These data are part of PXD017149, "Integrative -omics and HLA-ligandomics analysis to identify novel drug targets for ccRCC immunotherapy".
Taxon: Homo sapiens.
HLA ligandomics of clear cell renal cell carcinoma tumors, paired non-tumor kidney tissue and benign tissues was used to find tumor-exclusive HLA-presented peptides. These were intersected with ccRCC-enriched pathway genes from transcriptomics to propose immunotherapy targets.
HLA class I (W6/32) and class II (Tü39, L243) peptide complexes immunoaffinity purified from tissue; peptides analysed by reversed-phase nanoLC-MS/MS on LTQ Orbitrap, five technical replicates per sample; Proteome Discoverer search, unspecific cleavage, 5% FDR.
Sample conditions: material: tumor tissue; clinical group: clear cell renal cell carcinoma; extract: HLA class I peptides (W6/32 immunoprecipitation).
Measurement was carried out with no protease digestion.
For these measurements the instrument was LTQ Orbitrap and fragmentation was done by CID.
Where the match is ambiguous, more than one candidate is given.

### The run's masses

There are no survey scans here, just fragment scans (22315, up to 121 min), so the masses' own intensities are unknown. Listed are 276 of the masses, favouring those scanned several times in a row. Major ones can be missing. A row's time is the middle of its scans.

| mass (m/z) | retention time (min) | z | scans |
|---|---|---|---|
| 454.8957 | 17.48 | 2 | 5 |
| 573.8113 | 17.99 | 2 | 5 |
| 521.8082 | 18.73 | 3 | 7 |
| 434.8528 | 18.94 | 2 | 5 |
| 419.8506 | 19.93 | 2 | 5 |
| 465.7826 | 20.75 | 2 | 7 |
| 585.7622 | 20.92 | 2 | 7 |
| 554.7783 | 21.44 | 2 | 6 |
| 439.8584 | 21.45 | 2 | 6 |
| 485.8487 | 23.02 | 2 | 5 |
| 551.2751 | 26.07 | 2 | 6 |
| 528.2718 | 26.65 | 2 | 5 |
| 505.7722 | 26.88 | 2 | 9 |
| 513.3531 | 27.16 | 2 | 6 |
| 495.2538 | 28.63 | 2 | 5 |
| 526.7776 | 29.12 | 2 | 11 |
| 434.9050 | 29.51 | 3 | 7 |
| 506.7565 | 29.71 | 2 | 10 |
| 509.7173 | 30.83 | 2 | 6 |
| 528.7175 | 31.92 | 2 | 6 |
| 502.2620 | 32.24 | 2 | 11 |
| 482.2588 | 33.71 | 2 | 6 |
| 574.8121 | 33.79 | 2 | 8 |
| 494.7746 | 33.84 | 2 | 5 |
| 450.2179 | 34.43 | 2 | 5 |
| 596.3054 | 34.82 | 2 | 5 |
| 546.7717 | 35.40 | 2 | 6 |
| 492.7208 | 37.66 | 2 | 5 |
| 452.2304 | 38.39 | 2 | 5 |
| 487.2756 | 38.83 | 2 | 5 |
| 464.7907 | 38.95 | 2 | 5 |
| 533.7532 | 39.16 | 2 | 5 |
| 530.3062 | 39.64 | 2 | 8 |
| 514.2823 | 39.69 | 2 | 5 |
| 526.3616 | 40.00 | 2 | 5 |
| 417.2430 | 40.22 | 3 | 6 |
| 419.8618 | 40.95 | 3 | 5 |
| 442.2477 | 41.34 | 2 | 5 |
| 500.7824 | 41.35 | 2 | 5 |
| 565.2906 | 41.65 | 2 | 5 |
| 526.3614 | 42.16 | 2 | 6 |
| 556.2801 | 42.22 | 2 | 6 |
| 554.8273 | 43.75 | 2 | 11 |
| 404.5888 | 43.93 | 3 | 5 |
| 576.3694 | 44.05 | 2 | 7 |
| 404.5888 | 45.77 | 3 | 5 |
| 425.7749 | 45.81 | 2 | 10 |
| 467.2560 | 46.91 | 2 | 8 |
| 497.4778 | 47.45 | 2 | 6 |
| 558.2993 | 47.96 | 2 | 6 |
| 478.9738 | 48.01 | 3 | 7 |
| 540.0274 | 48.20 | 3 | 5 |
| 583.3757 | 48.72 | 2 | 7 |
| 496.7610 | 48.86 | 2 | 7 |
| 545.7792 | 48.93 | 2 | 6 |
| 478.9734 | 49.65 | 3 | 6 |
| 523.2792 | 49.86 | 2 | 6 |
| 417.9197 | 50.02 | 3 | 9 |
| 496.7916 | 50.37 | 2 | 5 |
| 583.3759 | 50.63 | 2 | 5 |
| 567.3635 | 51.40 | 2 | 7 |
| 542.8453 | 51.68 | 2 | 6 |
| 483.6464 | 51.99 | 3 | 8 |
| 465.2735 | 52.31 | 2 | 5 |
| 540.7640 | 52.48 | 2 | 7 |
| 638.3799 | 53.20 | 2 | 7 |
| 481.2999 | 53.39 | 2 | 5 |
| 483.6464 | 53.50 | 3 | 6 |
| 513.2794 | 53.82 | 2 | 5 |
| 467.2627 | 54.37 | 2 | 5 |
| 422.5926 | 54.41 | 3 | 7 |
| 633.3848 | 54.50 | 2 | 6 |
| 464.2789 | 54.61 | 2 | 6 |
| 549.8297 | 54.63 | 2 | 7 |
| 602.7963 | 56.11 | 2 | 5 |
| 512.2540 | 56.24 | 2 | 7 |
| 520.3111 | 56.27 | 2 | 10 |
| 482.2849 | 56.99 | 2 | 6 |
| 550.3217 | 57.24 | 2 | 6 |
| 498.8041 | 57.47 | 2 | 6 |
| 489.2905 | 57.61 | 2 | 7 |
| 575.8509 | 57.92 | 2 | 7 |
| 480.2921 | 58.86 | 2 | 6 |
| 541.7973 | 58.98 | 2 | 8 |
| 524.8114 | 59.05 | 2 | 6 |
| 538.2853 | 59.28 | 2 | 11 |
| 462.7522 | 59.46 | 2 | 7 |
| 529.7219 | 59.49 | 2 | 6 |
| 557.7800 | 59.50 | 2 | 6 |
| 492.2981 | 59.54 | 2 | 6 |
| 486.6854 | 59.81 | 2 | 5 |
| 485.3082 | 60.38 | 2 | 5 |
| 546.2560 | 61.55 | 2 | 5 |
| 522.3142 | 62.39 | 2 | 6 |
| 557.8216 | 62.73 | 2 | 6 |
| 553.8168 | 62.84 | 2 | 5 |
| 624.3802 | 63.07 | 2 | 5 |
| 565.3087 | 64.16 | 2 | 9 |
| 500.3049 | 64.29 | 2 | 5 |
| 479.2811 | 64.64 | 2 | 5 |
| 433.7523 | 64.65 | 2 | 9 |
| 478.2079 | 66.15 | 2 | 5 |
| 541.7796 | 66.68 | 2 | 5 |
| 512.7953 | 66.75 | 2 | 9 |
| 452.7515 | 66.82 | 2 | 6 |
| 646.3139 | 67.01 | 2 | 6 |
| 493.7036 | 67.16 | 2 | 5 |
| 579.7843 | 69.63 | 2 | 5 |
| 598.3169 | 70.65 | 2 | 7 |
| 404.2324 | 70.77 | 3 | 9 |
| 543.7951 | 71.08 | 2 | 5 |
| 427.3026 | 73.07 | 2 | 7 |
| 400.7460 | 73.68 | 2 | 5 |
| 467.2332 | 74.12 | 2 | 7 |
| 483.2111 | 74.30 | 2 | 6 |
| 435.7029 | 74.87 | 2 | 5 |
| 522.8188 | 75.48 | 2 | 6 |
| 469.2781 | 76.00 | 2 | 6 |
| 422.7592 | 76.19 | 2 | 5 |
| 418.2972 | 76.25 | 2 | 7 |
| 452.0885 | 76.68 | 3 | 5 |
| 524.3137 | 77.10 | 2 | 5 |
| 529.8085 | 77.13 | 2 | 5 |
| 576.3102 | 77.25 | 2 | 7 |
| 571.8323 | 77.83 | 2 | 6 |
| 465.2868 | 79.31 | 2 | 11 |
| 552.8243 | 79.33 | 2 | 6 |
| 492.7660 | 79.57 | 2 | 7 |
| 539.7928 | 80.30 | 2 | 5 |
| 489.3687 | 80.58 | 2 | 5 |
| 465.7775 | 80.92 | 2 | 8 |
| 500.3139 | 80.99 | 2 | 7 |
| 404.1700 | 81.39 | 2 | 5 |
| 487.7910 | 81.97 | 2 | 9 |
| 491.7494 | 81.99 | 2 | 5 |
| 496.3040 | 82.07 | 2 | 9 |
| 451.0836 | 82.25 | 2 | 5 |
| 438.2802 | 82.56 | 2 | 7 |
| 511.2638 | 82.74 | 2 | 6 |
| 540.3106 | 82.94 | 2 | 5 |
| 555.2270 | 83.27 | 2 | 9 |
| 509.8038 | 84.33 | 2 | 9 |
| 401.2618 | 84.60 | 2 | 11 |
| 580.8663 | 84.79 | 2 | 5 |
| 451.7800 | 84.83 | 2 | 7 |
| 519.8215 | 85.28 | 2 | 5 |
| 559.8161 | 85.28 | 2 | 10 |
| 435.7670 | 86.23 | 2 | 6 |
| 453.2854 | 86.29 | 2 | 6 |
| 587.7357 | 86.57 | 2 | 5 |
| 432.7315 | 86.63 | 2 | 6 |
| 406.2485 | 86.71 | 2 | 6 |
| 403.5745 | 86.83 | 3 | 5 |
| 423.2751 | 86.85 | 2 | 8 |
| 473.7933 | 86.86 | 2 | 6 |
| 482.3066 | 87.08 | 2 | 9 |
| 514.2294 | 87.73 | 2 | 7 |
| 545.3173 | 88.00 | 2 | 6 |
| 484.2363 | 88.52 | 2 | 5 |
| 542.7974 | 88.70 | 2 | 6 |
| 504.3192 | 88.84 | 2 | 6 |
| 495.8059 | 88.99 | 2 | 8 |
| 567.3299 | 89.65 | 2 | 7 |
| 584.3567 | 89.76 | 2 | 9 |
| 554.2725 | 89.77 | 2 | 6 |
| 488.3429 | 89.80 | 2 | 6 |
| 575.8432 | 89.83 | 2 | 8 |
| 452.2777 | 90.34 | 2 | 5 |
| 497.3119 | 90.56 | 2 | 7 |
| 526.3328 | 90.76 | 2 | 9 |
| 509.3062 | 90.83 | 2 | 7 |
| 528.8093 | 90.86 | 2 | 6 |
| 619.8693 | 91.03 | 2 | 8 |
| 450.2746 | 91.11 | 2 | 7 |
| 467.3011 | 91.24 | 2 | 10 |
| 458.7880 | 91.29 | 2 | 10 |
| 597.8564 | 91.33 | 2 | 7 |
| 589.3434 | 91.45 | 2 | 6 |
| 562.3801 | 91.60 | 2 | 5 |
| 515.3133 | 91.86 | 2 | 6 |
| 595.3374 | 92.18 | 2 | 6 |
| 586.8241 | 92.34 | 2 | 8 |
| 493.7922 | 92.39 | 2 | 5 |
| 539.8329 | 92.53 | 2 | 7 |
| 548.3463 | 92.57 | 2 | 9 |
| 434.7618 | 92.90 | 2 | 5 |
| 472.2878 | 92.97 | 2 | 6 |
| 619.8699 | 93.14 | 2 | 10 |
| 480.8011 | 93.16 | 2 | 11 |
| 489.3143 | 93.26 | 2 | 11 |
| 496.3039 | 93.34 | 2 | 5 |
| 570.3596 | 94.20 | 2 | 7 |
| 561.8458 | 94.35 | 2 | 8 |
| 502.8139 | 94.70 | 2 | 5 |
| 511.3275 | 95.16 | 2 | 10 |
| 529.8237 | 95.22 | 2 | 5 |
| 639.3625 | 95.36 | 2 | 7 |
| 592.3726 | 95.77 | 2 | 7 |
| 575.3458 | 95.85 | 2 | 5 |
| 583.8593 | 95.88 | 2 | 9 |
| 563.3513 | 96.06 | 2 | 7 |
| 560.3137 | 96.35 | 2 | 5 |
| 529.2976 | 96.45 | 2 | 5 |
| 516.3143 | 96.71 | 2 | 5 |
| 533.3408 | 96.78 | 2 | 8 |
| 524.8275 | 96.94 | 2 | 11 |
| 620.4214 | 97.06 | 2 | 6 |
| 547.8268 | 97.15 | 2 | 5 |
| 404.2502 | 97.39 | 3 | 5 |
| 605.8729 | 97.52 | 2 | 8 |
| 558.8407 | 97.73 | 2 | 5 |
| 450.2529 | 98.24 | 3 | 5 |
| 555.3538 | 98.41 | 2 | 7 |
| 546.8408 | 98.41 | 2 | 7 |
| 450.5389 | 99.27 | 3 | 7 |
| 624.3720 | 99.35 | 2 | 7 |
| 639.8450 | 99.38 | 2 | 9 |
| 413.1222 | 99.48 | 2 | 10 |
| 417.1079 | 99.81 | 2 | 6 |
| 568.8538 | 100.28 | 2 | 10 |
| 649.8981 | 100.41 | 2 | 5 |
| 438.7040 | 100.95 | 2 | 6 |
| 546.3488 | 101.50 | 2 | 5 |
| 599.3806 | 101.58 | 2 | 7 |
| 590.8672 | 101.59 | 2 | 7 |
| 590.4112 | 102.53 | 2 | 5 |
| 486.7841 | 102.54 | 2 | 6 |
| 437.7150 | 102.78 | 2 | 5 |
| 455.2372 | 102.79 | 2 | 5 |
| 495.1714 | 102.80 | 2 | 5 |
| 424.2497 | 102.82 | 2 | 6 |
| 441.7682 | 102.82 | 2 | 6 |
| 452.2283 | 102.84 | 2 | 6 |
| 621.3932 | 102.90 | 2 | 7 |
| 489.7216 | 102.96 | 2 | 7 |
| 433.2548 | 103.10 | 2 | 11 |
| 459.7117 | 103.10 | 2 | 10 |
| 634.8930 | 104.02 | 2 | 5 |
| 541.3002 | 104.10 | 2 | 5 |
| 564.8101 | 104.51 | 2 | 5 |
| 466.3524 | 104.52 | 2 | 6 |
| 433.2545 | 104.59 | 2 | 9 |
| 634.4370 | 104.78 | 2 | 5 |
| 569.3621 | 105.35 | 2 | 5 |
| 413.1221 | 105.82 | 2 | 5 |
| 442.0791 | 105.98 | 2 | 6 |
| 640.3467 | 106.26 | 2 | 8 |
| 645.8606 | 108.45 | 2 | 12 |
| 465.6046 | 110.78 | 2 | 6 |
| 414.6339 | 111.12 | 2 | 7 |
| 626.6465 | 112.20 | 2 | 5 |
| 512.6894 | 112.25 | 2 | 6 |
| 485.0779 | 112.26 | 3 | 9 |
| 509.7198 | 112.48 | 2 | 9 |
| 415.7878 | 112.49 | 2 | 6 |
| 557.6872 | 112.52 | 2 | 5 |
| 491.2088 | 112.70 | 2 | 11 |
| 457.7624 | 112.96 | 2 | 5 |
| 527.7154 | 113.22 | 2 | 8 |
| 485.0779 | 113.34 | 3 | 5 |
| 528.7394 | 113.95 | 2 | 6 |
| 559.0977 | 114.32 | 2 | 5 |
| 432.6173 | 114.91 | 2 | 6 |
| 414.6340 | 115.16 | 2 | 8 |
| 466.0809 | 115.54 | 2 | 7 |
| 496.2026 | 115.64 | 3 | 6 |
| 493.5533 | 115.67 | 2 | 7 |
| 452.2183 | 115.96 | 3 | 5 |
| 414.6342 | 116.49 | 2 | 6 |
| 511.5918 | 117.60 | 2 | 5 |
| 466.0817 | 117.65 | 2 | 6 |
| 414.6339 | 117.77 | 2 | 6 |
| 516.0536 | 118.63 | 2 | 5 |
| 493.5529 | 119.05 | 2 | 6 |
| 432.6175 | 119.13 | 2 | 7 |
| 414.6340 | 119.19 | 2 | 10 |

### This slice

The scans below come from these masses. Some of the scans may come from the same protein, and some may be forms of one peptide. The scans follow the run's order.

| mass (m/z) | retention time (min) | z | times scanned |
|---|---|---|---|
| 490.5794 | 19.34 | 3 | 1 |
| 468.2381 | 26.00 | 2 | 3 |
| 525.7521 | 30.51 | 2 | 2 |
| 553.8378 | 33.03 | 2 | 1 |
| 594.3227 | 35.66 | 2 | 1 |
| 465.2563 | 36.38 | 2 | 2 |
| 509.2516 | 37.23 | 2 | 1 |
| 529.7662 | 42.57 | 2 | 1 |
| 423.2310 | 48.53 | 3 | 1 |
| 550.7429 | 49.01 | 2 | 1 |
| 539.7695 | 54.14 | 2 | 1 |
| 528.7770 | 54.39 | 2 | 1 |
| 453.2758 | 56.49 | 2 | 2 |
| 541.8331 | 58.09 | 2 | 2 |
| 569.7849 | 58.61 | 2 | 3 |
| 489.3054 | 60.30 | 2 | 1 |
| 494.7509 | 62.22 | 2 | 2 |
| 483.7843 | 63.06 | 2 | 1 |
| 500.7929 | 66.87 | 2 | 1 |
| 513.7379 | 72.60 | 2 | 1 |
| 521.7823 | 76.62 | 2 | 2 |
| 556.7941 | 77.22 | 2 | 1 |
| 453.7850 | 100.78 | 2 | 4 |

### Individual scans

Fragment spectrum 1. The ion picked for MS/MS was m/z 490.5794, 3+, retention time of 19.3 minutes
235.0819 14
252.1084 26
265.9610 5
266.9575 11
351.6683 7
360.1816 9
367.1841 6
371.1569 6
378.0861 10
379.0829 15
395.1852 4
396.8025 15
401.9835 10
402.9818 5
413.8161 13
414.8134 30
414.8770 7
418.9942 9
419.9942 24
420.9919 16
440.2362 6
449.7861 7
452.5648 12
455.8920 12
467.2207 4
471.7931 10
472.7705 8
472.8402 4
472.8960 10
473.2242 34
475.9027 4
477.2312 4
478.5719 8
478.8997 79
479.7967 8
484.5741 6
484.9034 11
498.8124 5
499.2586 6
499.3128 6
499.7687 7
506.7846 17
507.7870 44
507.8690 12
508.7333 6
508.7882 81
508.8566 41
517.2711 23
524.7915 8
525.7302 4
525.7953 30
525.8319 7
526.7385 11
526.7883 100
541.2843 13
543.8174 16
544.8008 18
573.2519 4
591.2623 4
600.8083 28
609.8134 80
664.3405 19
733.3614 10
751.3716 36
What each peak is: none made
Peptide call: no confident match

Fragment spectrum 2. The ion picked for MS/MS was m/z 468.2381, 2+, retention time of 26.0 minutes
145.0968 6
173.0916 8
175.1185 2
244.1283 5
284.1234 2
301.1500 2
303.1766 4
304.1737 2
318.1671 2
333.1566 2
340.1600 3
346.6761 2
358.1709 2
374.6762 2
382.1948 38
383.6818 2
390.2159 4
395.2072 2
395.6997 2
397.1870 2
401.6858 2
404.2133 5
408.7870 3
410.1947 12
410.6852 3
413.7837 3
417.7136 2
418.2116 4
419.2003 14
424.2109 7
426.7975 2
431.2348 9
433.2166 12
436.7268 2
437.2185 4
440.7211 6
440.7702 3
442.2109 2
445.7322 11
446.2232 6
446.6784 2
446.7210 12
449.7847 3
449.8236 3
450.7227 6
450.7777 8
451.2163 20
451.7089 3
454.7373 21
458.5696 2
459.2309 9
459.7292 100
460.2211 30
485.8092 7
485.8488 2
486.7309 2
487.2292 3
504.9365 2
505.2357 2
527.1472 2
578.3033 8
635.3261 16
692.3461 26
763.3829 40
What each peak is: 145.10 a2, 173.09 b2, 175.12 y1, 244.13 b3, 301.15 b4, 303.18 y2, 318.17 y5++, 333.16 int. GFQ, 340.16 b5-H2O, 346.68 y6++, 358.17 b5, 382.19 y7++, 417.71 y8++, 431.23 y3, 459.23 parent-H2O++, 487.23 b6-H2O, 505.24 b6, 578.30 y4, 635.33 y5, 692.35 y6, 763.38 y7
Peptide call: TAAGGFQQR - near certain, 99%
Source protein: F-box only protein 3 (FBXO3, Q9UK99)

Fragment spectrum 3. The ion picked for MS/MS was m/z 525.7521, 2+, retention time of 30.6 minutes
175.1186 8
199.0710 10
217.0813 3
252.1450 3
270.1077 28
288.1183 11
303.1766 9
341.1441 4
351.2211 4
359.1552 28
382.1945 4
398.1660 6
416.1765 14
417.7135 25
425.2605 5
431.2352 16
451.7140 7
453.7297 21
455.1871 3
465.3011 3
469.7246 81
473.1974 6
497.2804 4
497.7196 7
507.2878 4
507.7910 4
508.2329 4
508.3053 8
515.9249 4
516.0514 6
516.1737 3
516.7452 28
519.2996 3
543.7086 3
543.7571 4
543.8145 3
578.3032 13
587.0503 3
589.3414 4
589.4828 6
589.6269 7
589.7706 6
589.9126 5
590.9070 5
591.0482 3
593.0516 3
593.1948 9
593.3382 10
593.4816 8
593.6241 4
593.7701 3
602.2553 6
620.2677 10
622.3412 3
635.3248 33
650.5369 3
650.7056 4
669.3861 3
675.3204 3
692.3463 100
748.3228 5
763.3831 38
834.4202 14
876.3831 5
Against scan 2, the neutral mass is about 115.03 Da heavier. Recurring here: scan 2's y2, y3, y4, y5, y6, y7, y7++ and y8++. Shifted by that mass: that scan's b2 to 288.12 (b3 here), b3 to 359.16 (b4 here), b4 to 416.18 (b5 here), b5 to 473.20 (b6 here), b6 to 620.27 (b7 here).
What each peak is: 175.12 y1, 199.07 b2-H2O, 217.08 b2, 270.11 b3-H2O, 288.12 b3, 303.18 y2, 341.14 b4-H2O, 359.16 b4, 382.19 y7++, 398.17 b5-H2O, 416.18 b5, 417.71 y8++, 431.24 y3, 455.19 b6-H2O, 473.20 b6, 516.75 parent-H2O++, 578.30 y4, 602.26 b7-H2O, 620.27 b7, 635.32 y5, 675.32 y6-NH3, 692.35 y6, 748.32 b8, 763.38 y7, 834.42 y8, 876.38 b9
Peptide call: DTAAGGFQQR - near certain, 99%
Source protein: F-box only protein 3 (FBXO3, Q9UK99)

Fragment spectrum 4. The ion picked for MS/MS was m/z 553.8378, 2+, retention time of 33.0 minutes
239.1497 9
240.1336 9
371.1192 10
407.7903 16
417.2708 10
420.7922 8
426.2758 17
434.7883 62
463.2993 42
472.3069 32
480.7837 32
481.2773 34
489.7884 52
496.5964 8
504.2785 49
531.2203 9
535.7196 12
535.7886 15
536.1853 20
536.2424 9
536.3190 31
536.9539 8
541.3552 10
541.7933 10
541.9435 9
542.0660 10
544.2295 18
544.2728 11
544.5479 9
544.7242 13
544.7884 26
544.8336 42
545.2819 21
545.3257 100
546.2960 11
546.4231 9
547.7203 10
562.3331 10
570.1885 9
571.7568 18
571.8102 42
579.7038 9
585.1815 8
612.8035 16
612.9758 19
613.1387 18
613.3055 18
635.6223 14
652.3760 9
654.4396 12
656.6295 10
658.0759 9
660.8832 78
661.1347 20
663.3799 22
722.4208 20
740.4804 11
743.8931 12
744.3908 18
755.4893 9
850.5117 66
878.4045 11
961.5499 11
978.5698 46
What each peak is: 239.15 b2-H2O, 240.13 b2-NH3, 426.28 b7-NH3++, 434.79 b7++, 463.30 b8++, 480.78 y8-H2O++, 481.28 y8-NH3++, 489.79 y8++, 541.36 b4, 544.83 parent-H2O++, 545.33 parent-NH3++, 654.44 b5, 722.42 y6, 755.49 b6, 850.51 y7, 961.55 y8-NH3, 978.57 y8
Peptide call: KQKRITLGY - near certain, 99%
Source protein: POU domain, class 5, transcription factor 1 (POU5F1, Q01860) (or a close relative)

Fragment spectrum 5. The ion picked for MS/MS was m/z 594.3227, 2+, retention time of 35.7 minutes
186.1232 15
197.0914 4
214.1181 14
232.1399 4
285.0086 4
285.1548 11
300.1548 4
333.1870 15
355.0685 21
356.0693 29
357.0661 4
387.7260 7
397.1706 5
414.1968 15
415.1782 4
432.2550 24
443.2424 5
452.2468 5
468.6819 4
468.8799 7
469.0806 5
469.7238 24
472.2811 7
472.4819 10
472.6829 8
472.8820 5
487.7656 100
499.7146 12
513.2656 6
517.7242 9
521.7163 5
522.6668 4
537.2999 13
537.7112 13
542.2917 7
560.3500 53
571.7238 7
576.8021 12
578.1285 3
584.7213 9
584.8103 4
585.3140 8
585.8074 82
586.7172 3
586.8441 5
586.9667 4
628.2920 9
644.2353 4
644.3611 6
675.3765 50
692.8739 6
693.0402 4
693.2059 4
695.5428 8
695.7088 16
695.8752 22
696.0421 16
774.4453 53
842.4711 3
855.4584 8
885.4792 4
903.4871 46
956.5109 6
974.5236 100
What each peak is: 186.12 a2, 197.09 b2-NH3, 214.12 b2, 232.14 y2, 285.15 b3, 300.15 int. VAE, 333.19 y3, 387.73 y7++, 397.17 b4-NH3, 414.20 b4, 415.18 int. AEVD, 432.26 y4, 443.24 y8-H2O++, 452.25 y8++, 487.77 y9++, 513.27 b5, 537.30 y10++, 560.35 y5, 585.31 parent-H2O++, 585.81 parent-NH3++, 628.29 b6, 675.38 y6, 774.45 y7, 855.46 b8, 885.48 y8-H2O, 903.49 y8, 956.51 b9, 974.52 y9
Peptide call: NVAEVDKVTGR - near certain, 99%
Source protein: Small ribosomal subunit protein eS21 (RPS21, P63220)

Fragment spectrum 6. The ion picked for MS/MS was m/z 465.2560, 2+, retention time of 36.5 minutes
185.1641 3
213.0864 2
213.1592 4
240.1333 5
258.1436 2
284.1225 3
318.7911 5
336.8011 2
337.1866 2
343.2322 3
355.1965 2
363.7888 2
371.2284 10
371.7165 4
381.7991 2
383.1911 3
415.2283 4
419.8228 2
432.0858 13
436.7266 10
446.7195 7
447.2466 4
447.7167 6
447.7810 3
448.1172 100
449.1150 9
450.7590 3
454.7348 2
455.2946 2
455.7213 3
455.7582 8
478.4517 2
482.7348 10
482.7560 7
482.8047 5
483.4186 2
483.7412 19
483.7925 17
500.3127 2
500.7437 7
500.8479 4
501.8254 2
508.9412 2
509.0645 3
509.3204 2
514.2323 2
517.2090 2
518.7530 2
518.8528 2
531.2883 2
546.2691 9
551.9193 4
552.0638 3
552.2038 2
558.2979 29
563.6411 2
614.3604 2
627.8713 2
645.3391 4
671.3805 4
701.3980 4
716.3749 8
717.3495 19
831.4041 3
What each peak is: 185.16 a2, 213.16 b2, 531.29 y5, 717.35 y7
Peptide call: LVADGVAER - likely, 80%; alternatively something else - long shot, 20%
Source protein: InaD-like protein (PATJ, Q8NI35), if the peptide is right

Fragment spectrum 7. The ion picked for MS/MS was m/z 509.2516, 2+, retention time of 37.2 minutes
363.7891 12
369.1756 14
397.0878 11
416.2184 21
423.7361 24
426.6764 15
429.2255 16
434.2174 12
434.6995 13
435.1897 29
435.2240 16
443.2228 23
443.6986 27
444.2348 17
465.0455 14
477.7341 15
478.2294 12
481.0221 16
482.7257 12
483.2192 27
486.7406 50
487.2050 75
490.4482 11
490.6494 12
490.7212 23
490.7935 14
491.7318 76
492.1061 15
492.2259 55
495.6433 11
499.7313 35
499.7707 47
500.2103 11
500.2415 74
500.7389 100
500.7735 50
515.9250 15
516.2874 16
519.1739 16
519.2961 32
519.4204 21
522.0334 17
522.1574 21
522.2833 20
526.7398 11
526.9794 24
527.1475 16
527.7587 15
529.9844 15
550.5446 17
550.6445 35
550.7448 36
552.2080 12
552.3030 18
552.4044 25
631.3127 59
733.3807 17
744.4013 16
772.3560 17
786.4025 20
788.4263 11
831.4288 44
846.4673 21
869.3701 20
What each peak is: 369.18 b4-H2O, 416.22 y7++, 434.70 b8-H2O++, 435.19 b8-NH3++, 443.70 b8++, 500.24 parent-H2O++, 500.74 parent-NH3++, 516.29 y4, 631.31 y5, 744.40 y6, 772.36 b7, 831.43 y7, 869.37 b8-NH3
Peptide call: GESIDRNNL - near certain, 99%
Source protein: Pleckstrin homology domain-containing family A member 1 (PLEKHA1, Q9HB21)

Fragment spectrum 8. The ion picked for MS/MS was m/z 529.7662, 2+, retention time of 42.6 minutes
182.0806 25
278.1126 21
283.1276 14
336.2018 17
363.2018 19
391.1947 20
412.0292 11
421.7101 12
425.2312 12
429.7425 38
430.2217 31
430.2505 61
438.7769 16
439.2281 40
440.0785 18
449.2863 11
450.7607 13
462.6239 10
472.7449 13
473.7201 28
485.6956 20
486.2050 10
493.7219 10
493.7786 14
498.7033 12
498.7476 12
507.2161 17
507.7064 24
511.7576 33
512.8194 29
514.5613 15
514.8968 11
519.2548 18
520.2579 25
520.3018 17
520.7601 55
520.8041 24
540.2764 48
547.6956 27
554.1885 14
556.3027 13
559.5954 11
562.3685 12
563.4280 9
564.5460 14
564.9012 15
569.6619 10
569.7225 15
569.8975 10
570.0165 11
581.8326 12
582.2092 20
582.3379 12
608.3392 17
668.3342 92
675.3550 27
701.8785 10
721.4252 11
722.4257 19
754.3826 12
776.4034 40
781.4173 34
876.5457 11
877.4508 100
What each peak is: 182.08 y1, 278.11 b3, 283.13 y2, 363.20 a4, 391.19 b4, 430.22 b8-H2O++, 439.23 b8++, 472.74 y7++, 519.25 b5, 520.76 parent-H2O++, 540.28 y4, 668.33 y5, 675.36 b6, 776.40 b7, 781.42 y6, 877.45 b8
Peptide call: GGYLQRTTY - near certain, 99%
Source protein: Radial spoke head protein 3 homolog (RSPH3, Q86UC2)
Probably co-isolated: VVHLIKNAY [z=2] - 336.20 b3, 449.29 b4, 562.37 b5, 608.34 y5, 721.43 y6

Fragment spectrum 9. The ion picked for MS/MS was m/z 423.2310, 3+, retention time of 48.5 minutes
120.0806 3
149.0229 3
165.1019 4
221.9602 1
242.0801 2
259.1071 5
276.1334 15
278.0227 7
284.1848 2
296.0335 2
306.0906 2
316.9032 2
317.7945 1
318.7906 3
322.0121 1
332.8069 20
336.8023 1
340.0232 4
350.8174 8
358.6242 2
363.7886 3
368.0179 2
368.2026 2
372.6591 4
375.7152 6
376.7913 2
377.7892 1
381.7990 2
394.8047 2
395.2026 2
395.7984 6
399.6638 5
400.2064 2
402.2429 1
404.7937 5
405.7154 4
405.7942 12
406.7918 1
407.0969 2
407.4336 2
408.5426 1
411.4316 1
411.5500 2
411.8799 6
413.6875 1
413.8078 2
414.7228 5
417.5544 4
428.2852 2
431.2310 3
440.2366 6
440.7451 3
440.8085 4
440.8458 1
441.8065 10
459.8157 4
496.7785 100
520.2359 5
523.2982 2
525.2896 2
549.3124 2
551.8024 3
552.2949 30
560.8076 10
What each peak is: 120.08 Imm-F, 259.11 b2-NH3, 276.13 b2, 375.72 y6++, 395.20 y3, 417.55 parent-NH3+++, 431.23 y7-H2O++, 440.24 y7++, 496.78 y8++, 523.30 y4, 551.80 y9-H2O++, 552.29 y9-NH3++, 560.81 y9++
Peptide call: FQIEVQKGRY - near certain, 99%
Source protein: Tyrosine-protein kinase JAK1 (JAK1, P23458)

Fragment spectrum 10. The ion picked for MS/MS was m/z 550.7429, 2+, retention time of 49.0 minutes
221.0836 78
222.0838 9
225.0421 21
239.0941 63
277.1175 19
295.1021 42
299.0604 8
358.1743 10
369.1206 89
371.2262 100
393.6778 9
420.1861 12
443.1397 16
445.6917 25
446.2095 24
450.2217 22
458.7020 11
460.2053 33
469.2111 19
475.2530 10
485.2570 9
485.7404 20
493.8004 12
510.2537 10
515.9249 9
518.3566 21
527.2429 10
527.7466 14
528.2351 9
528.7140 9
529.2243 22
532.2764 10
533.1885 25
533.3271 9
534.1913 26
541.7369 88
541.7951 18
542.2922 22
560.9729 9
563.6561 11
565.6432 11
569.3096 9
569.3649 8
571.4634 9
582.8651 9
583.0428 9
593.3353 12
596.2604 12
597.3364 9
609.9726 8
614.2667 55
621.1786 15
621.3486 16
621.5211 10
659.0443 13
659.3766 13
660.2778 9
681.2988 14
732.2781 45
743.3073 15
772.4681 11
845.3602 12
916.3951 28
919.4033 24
What each peak is: 358.17 b3, 420.19 y3, 445.69 y7++, 460.21 b8++, 469.21 b4-H2O, 541.74 parent-H2O++, 596.26 y5-H2O, 614.27 y5, 681.30 b6, 743.31 y6, 919.40 b8
Peptide call: (-17.03)-QVFEGHTHY - near certain, 99%
Source protein: Coatomer subunit beta' (COPB2, P35606)

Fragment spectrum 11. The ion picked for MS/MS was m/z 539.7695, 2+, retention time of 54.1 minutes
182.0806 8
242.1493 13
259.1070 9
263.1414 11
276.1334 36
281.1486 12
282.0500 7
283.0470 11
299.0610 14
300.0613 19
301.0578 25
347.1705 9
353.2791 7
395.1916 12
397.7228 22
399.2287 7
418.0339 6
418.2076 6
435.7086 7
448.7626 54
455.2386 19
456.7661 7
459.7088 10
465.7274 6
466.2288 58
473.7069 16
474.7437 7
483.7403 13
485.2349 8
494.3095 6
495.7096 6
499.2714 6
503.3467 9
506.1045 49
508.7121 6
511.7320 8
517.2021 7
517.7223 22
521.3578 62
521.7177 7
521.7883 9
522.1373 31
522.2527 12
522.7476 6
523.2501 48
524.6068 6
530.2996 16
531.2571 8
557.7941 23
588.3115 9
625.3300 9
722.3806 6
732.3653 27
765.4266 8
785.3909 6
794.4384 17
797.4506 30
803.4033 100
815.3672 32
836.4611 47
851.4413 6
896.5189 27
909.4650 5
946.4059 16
What each peak is: 259.11 b2-NH3, 276.13 b2, 347.17 b3, 418.21 y3, 466.23 y9++, 531.26 parent-NH3++, 588.31 y5, 732.37 y7, 785.39 y8-H2O, 803.40 y8
Peptide call: FQAGSGIYHV - near certain, 99%
Source protein: Dipeptidyl peptidase 8 (DPP8, Q6V1X1)

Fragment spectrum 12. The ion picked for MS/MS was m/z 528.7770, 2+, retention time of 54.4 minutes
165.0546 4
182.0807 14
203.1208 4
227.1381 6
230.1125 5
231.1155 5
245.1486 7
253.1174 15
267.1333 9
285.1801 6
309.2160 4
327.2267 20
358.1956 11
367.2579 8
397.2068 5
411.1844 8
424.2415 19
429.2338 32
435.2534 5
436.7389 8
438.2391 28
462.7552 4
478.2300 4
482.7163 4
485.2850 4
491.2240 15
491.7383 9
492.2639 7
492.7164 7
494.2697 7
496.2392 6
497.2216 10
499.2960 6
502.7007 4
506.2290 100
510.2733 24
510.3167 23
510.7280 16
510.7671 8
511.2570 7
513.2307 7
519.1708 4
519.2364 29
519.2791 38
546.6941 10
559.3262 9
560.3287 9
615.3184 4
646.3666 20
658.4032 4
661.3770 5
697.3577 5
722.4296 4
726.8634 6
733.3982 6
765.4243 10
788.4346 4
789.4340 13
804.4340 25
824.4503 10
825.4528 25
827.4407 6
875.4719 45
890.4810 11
What each peak is: 182.08 y1, 230.11 b2, 253.12 y2, 358.20 b6-H2O++, 411.18 y4, 429.23 b8-H2O++, 438.24 b8++, 499.30 b4, 646.37 b5, 733.40 b6, 804.43 b7, 827.44 y7, 875.47 b8
Peptide call: TQRLFSAAY - near certain, 99%
Source protein: Probable oxidoreductase PXDNL (PXDNL, A1KZ92)
Probably co-isolated: VMKSLTQTF [z=2] - 231.12 b2, 267.13 y2, 496.24 y4, 559.33 b5, 788.43 b7, 824.45 y7

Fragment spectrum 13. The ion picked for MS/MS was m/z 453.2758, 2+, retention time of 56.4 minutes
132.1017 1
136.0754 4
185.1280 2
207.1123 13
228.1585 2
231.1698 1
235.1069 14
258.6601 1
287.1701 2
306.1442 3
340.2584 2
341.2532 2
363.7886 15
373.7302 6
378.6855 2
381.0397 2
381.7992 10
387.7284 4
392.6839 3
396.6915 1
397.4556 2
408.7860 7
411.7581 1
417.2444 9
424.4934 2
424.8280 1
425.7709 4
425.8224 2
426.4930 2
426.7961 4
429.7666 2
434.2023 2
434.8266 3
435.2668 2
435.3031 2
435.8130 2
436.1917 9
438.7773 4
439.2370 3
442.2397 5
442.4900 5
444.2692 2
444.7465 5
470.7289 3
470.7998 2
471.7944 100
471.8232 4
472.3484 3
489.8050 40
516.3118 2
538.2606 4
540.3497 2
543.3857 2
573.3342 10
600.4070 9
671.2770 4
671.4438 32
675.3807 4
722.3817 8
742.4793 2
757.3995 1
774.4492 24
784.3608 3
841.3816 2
What each peak is: 132.10 y1, 136.08 Imm-Y, 207.11 a2, 231.17 y2, 235.11 b2, 306.14 b3, 341.25 int. KLV, 387.73 b8++, 434.20 b5, 444.27 parent-H2O++, 472.35 y4, 543.39 y5, 600.41 y6, 671.44 y7, 675.38 b7, 742.48 y8, 774.45 b8
Peptide call: YAAGAKLVL - near certain, 99%
Source protein: Dehydrogenase/reductase SDR family member 7B (DHRS7B, Q6IAN0)

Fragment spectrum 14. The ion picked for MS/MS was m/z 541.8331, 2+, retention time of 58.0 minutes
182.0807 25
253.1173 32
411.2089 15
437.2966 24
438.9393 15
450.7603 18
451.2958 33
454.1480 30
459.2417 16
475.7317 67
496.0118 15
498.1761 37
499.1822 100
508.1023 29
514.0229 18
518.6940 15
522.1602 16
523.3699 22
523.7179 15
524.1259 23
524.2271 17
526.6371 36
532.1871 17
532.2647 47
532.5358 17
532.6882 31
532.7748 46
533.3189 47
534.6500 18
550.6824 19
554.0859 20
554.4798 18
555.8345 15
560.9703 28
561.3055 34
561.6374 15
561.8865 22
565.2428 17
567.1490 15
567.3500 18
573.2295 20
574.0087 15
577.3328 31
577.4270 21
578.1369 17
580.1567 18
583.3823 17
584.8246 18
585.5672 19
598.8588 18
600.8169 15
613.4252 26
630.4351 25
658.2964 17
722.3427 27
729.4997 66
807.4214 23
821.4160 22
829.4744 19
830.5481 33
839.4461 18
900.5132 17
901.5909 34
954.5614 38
What each peak is: 182.08 y1, 253.12 y2, 451.30 b8++, 533.32 parent-NH3++, 630.44 b5, 729.50 b6, 830.55 b7, 901.59 b8, 954.56 y8
Peptide call: KFKIIVTAY - near certain, 99%
Source protein: Retinoblastoma-associated protein (RB1, P06400)

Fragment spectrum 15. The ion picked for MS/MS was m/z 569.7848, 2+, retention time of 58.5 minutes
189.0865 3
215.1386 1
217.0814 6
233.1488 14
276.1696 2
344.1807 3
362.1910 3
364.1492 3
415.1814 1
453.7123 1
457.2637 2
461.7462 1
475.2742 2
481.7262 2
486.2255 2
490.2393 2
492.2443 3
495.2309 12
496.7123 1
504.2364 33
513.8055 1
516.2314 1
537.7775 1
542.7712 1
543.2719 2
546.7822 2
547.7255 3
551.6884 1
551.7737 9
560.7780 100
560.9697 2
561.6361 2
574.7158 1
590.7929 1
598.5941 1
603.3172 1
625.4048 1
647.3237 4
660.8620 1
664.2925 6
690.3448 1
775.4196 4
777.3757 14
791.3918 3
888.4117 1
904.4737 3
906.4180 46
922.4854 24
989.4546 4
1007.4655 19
What each peak is: 189.09 a2, 215.14 y2-H2O, 217.08 b2, 233.15 y2, 276.17 int. FK, 344.18 y3-H2O, 362.19 y3, 364.15 b3, 415.18 int. GDLE, 453.71 b8++, 457.26 y4-H2O, 461.75 y8++, 475.27 y4, 492.24 b4, 495.23 b9-H2O++, 504.24 b9++, 560.78 parent-H2O++, 647.32 y6, 664.29 b6, 775.42 y7, 777.38 b7, 888.41 b8-H2O, 904.47 y8-H2O, 906.42 b8, 922.49 y8, 989.45 b9-H2O, 1007.47 b9
Peptide call: SEFKGDLETL - near certain, 99%
Source protein: Cold shock domain-containing protein E1 (CSDE1, O75534)

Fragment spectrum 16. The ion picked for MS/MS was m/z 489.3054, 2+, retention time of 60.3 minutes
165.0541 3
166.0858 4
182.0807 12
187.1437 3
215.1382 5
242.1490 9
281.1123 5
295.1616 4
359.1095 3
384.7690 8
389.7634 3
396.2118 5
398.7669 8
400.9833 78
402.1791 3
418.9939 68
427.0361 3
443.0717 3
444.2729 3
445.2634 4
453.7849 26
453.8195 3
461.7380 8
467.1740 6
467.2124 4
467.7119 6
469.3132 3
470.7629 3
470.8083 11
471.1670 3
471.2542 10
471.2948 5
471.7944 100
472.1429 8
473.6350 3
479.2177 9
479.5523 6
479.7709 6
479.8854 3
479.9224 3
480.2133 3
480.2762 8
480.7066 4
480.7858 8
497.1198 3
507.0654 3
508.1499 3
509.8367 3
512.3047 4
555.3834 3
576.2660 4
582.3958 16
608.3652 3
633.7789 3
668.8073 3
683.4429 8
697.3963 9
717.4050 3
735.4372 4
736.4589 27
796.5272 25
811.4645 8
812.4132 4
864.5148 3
What each peak is: 182.08 y1, 242.15 b2, 295.16 y2, 389.76 b7-H2O++, 396.21 y3, 398.77 b7++, 469.31 b4, 480.79 parent-NH3++, 582.40 b5, 608.37 y5, 683.44 b6, 736.46 y6, 796.53 b7, 864.51 y7
Peptide call: LQKVITLY - near certain, 99%
Source protein: RAS guanyl-releasing protein 1 (RASGRP1, O95267)

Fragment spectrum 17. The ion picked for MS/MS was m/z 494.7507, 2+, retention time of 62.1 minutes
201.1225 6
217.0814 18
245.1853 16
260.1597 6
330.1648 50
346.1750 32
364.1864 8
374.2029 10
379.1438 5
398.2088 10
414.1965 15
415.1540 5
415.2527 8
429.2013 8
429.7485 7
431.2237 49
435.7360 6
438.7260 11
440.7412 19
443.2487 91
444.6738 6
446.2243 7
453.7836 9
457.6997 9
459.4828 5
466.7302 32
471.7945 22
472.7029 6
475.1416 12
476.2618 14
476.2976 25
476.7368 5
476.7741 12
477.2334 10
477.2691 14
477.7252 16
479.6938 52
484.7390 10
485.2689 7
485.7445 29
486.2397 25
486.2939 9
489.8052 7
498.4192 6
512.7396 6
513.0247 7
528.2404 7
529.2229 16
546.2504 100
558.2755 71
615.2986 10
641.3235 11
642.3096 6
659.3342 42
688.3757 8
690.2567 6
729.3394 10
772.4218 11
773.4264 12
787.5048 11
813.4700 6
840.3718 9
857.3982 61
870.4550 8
What each peak is: 217.08 b2, 260.16 y2, 330.16 b3, 374.20 y3, 414.20 y4-NH3, 415.15 int. DGNQ, 415.25 a4, 431.22 y4, 443.25 b4, 485.74 parent-H2O++, 486.24 parent-NH3++, 528.24 y5-H2O, 529.22 y5-NH3, 546.25 y5, 558.28 b5, 615.30 b6, 641.32 y6-H2O, 642.31 y6-NH3, 659.33 y6, 729.34 b7, 772.42 y7, 840.37 b8-NH3, 857.40 b8
Peptide call: SEILDGNQL - near certain, 99%
Source protein: Cold shock domain-containing protein E1 (CSDE1, O75534)

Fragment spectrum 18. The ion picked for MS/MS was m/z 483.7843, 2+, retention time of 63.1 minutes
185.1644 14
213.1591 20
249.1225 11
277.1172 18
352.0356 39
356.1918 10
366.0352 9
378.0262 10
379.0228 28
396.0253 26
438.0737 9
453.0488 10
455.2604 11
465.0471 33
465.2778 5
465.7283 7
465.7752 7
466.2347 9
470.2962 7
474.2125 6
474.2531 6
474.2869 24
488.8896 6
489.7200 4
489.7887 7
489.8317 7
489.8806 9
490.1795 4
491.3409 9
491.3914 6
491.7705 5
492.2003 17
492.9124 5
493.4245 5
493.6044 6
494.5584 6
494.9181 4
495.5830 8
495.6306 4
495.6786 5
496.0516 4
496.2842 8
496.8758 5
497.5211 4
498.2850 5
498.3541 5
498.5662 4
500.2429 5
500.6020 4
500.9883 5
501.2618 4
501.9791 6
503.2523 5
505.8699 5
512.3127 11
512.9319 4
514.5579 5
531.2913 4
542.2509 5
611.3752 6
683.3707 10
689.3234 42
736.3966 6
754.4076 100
What each peak is: 185.16 a2, 213.16 b2, 356.19 y3, 455.26 y4, 611.38 b6, 683.37 y6, 736.40 y7-H2O, 754.41 y7
Peptide call: LVADLVHTV - near certain, 99%
Source protein: Folliculin-interacting protein 2 (FNIP2, Q9P278)

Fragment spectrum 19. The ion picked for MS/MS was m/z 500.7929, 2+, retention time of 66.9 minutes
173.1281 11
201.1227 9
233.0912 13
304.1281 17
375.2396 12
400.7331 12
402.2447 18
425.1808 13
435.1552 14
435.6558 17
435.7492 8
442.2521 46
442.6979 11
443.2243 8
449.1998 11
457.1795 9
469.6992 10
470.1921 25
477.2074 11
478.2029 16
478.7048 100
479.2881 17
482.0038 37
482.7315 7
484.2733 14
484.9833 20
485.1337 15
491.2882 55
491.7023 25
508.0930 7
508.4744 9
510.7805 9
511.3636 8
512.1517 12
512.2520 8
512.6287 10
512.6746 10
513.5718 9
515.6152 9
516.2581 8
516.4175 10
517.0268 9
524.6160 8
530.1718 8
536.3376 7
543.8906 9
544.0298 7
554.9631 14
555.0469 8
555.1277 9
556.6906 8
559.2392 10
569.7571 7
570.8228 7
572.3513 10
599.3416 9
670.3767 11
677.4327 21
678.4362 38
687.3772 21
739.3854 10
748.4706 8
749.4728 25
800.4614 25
What each peak is: 173.13 a2, 201.12 b2, 400.73 y7++, 402.24 y3, 442.25 b8++, 572.35 y5, 599.34 b6, 687.38 y6, 800.46 y7
Peptide call: SILDAVQRV - very likely, 90%; alternatively LSIDGLLNR - long shot, 5%
Source protein: Probable oxidoreductase PXDNL (PXDNL, A1KZ92)

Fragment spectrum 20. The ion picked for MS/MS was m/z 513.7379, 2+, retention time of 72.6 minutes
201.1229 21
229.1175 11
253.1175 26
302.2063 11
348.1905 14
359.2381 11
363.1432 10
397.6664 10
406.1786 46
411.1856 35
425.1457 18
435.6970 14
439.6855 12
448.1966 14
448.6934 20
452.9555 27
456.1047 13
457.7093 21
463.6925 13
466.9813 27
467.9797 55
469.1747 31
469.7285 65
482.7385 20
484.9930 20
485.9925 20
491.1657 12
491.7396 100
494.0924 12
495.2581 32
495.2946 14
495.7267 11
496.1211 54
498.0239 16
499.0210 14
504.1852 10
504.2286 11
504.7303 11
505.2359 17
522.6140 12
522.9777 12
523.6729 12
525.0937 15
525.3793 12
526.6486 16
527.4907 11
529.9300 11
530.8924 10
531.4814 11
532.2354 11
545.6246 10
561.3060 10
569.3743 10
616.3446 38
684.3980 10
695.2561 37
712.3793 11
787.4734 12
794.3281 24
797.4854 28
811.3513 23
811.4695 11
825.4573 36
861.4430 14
What each peak is: none made
Peptide call: no reliable match

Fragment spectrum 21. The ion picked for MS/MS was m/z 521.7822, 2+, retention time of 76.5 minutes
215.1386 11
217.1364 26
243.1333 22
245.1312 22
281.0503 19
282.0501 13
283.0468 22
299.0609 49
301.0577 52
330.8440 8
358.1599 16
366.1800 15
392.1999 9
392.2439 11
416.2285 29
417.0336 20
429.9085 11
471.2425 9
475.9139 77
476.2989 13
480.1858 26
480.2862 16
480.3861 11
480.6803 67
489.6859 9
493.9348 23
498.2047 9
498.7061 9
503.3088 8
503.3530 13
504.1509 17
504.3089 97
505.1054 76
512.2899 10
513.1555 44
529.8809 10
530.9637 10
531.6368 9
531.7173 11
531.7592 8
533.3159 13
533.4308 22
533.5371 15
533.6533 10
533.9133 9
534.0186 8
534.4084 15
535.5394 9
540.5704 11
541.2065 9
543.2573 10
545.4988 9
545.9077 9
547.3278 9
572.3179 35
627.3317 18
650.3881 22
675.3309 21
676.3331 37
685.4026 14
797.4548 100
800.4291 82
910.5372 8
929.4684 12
What each peak is: 215.14 a2, 243.13 b2, 358.16 b3, 416.23 y3, 471.24 b4, 572.32 y5, 627.33 b6, 685.40 y6, 800.43 y7, 929.47 y8
Peptide call: IEDLGVHFL - near certain, 99%
Source protein: Small subunit processome component 20 homolog (UTP20, O75691)

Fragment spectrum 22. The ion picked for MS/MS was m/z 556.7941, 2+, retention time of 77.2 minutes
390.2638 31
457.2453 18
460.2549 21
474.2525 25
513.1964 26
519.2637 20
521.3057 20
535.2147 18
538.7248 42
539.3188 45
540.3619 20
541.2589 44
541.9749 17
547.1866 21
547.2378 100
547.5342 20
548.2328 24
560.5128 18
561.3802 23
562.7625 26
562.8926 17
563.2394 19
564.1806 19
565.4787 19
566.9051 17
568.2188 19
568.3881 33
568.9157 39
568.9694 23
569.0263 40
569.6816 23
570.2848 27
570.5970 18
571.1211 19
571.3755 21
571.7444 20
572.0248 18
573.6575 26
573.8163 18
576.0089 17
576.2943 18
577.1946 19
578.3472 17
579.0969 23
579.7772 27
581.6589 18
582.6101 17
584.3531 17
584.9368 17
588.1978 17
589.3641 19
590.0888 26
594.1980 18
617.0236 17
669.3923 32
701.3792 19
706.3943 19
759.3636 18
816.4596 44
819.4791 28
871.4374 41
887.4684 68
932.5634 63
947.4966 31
What each peak is: 474.25 b8++, 669.39 b6, 816.46 b7, 871.44 y7, 947.50 b8
Peptide call: IQKADIFMF - toss-up, 60%; alternatively something else - toss-up, 40%
Source protein: ATP-binding cassette sub-family E member 1 (ABCE1, P61221), if the peptide is right

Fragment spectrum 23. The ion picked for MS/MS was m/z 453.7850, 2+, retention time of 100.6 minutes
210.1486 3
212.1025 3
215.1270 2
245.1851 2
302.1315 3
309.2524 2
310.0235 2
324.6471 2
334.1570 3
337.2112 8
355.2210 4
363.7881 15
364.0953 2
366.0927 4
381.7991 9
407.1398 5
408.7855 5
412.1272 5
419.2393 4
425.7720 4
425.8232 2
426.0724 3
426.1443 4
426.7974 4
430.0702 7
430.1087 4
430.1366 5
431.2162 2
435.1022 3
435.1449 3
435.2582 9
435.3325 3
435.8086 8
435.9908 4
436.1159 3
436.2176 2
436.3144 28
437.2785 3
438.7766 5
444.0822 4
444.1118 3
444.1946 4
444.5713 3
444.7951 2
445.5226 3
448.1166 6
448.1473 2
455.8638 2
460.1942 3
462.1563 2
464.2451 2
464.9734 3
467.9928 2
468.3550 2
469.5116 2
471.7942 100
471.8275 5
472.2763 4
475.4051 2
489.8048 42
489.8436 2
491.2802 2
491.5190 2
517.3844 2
What each peak is: none made
Peptide call: unassigned

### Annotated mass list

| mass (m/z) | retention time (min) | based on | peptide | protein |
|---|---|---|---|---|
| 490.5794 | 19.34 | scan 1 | unknown | - |
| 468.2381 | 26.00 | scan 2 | TAAGGFQQR | FBXO3 |
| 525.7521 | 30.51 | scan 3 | DTAAGGFQQR | FBXO3 |
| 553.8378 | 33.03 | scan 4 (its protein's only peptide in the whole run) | KQKRITLGY | POU5F1 (or a close relative) (rests on one peptide) |
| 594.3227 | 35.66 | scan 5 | NVAEVDKVTGR | RPS21 |
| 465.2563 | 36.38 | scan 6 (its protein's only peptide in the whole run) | LVADGVAER (uncertain) | PATJ, if the peptide is right (rests on one peptide) |
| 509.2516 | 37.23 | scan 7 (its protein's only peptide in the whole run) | GESIDRNNL | PLEKHA1 (rests on one peptide) |
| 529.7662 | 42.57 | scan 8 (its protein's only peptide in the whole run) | GGYLQRTTY | RSPH3 (rests on one peptide) |
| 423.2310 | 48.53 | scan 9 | FQIEVQKGRY | JAK1 |
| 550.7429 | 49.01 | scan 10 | (-17.03)-QVFEGHTHY | COPB2 |
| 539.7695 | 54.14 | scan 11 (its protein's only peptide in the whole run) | FQAGSGIYHV | DPP8 (rests on one peptide) |
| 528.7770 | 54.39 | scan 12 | TQRLFSAAY | PXDNL |
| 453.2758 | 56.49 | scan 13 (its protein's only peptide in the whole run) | YAAGAKLVL | DHRS7B (rests on one peptide) |
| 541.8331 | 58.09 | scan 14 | KFKIIVTAY | RB1 |
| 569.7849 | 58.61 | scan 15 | SEFKGDLETL | CSDE1 |
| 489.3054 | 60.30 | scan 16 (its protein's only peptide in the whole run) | LQKVITLY | RASGRP1 (rests on one peptide) |
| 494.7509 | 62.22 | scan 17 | SEILDGNQL | CSDE1 |
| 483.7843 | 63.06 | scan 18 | LVADLVHTV | FNIP2 |
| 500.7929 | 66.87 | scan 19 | SILDAVQRV | PXDNL |
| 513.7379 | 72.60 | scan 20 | unknown | - |
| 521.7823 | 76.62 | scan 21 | IEDLGVHFL | UTP20 |
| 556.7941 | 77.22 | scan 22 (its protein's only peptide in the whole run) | IQKADIFMF (uncertain) | ABCE1, if the peptide is right (rests on one peptide) |
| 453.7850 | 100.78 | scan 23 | unknown | - |

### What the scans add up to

- Scans 2 and 3: 2 peptides of F-box only protein 3 (FBXO3, Q9UK99). These scans cover residues 178-187 of its 471 residues.
- Scans 12 and 19: 2 peptides of Probable oxidoreductase PXDNL (PXDNL, A1KZ92). These scans cover residues 613-621 and 1123-1131 of its 1463 residues.
- Scans 15 and 17: 2 peptides of Cold shock domain-containing protein E1 (CSDE1, O75534). These scans cover residues 214-223 and 377-385 of its 798 residues.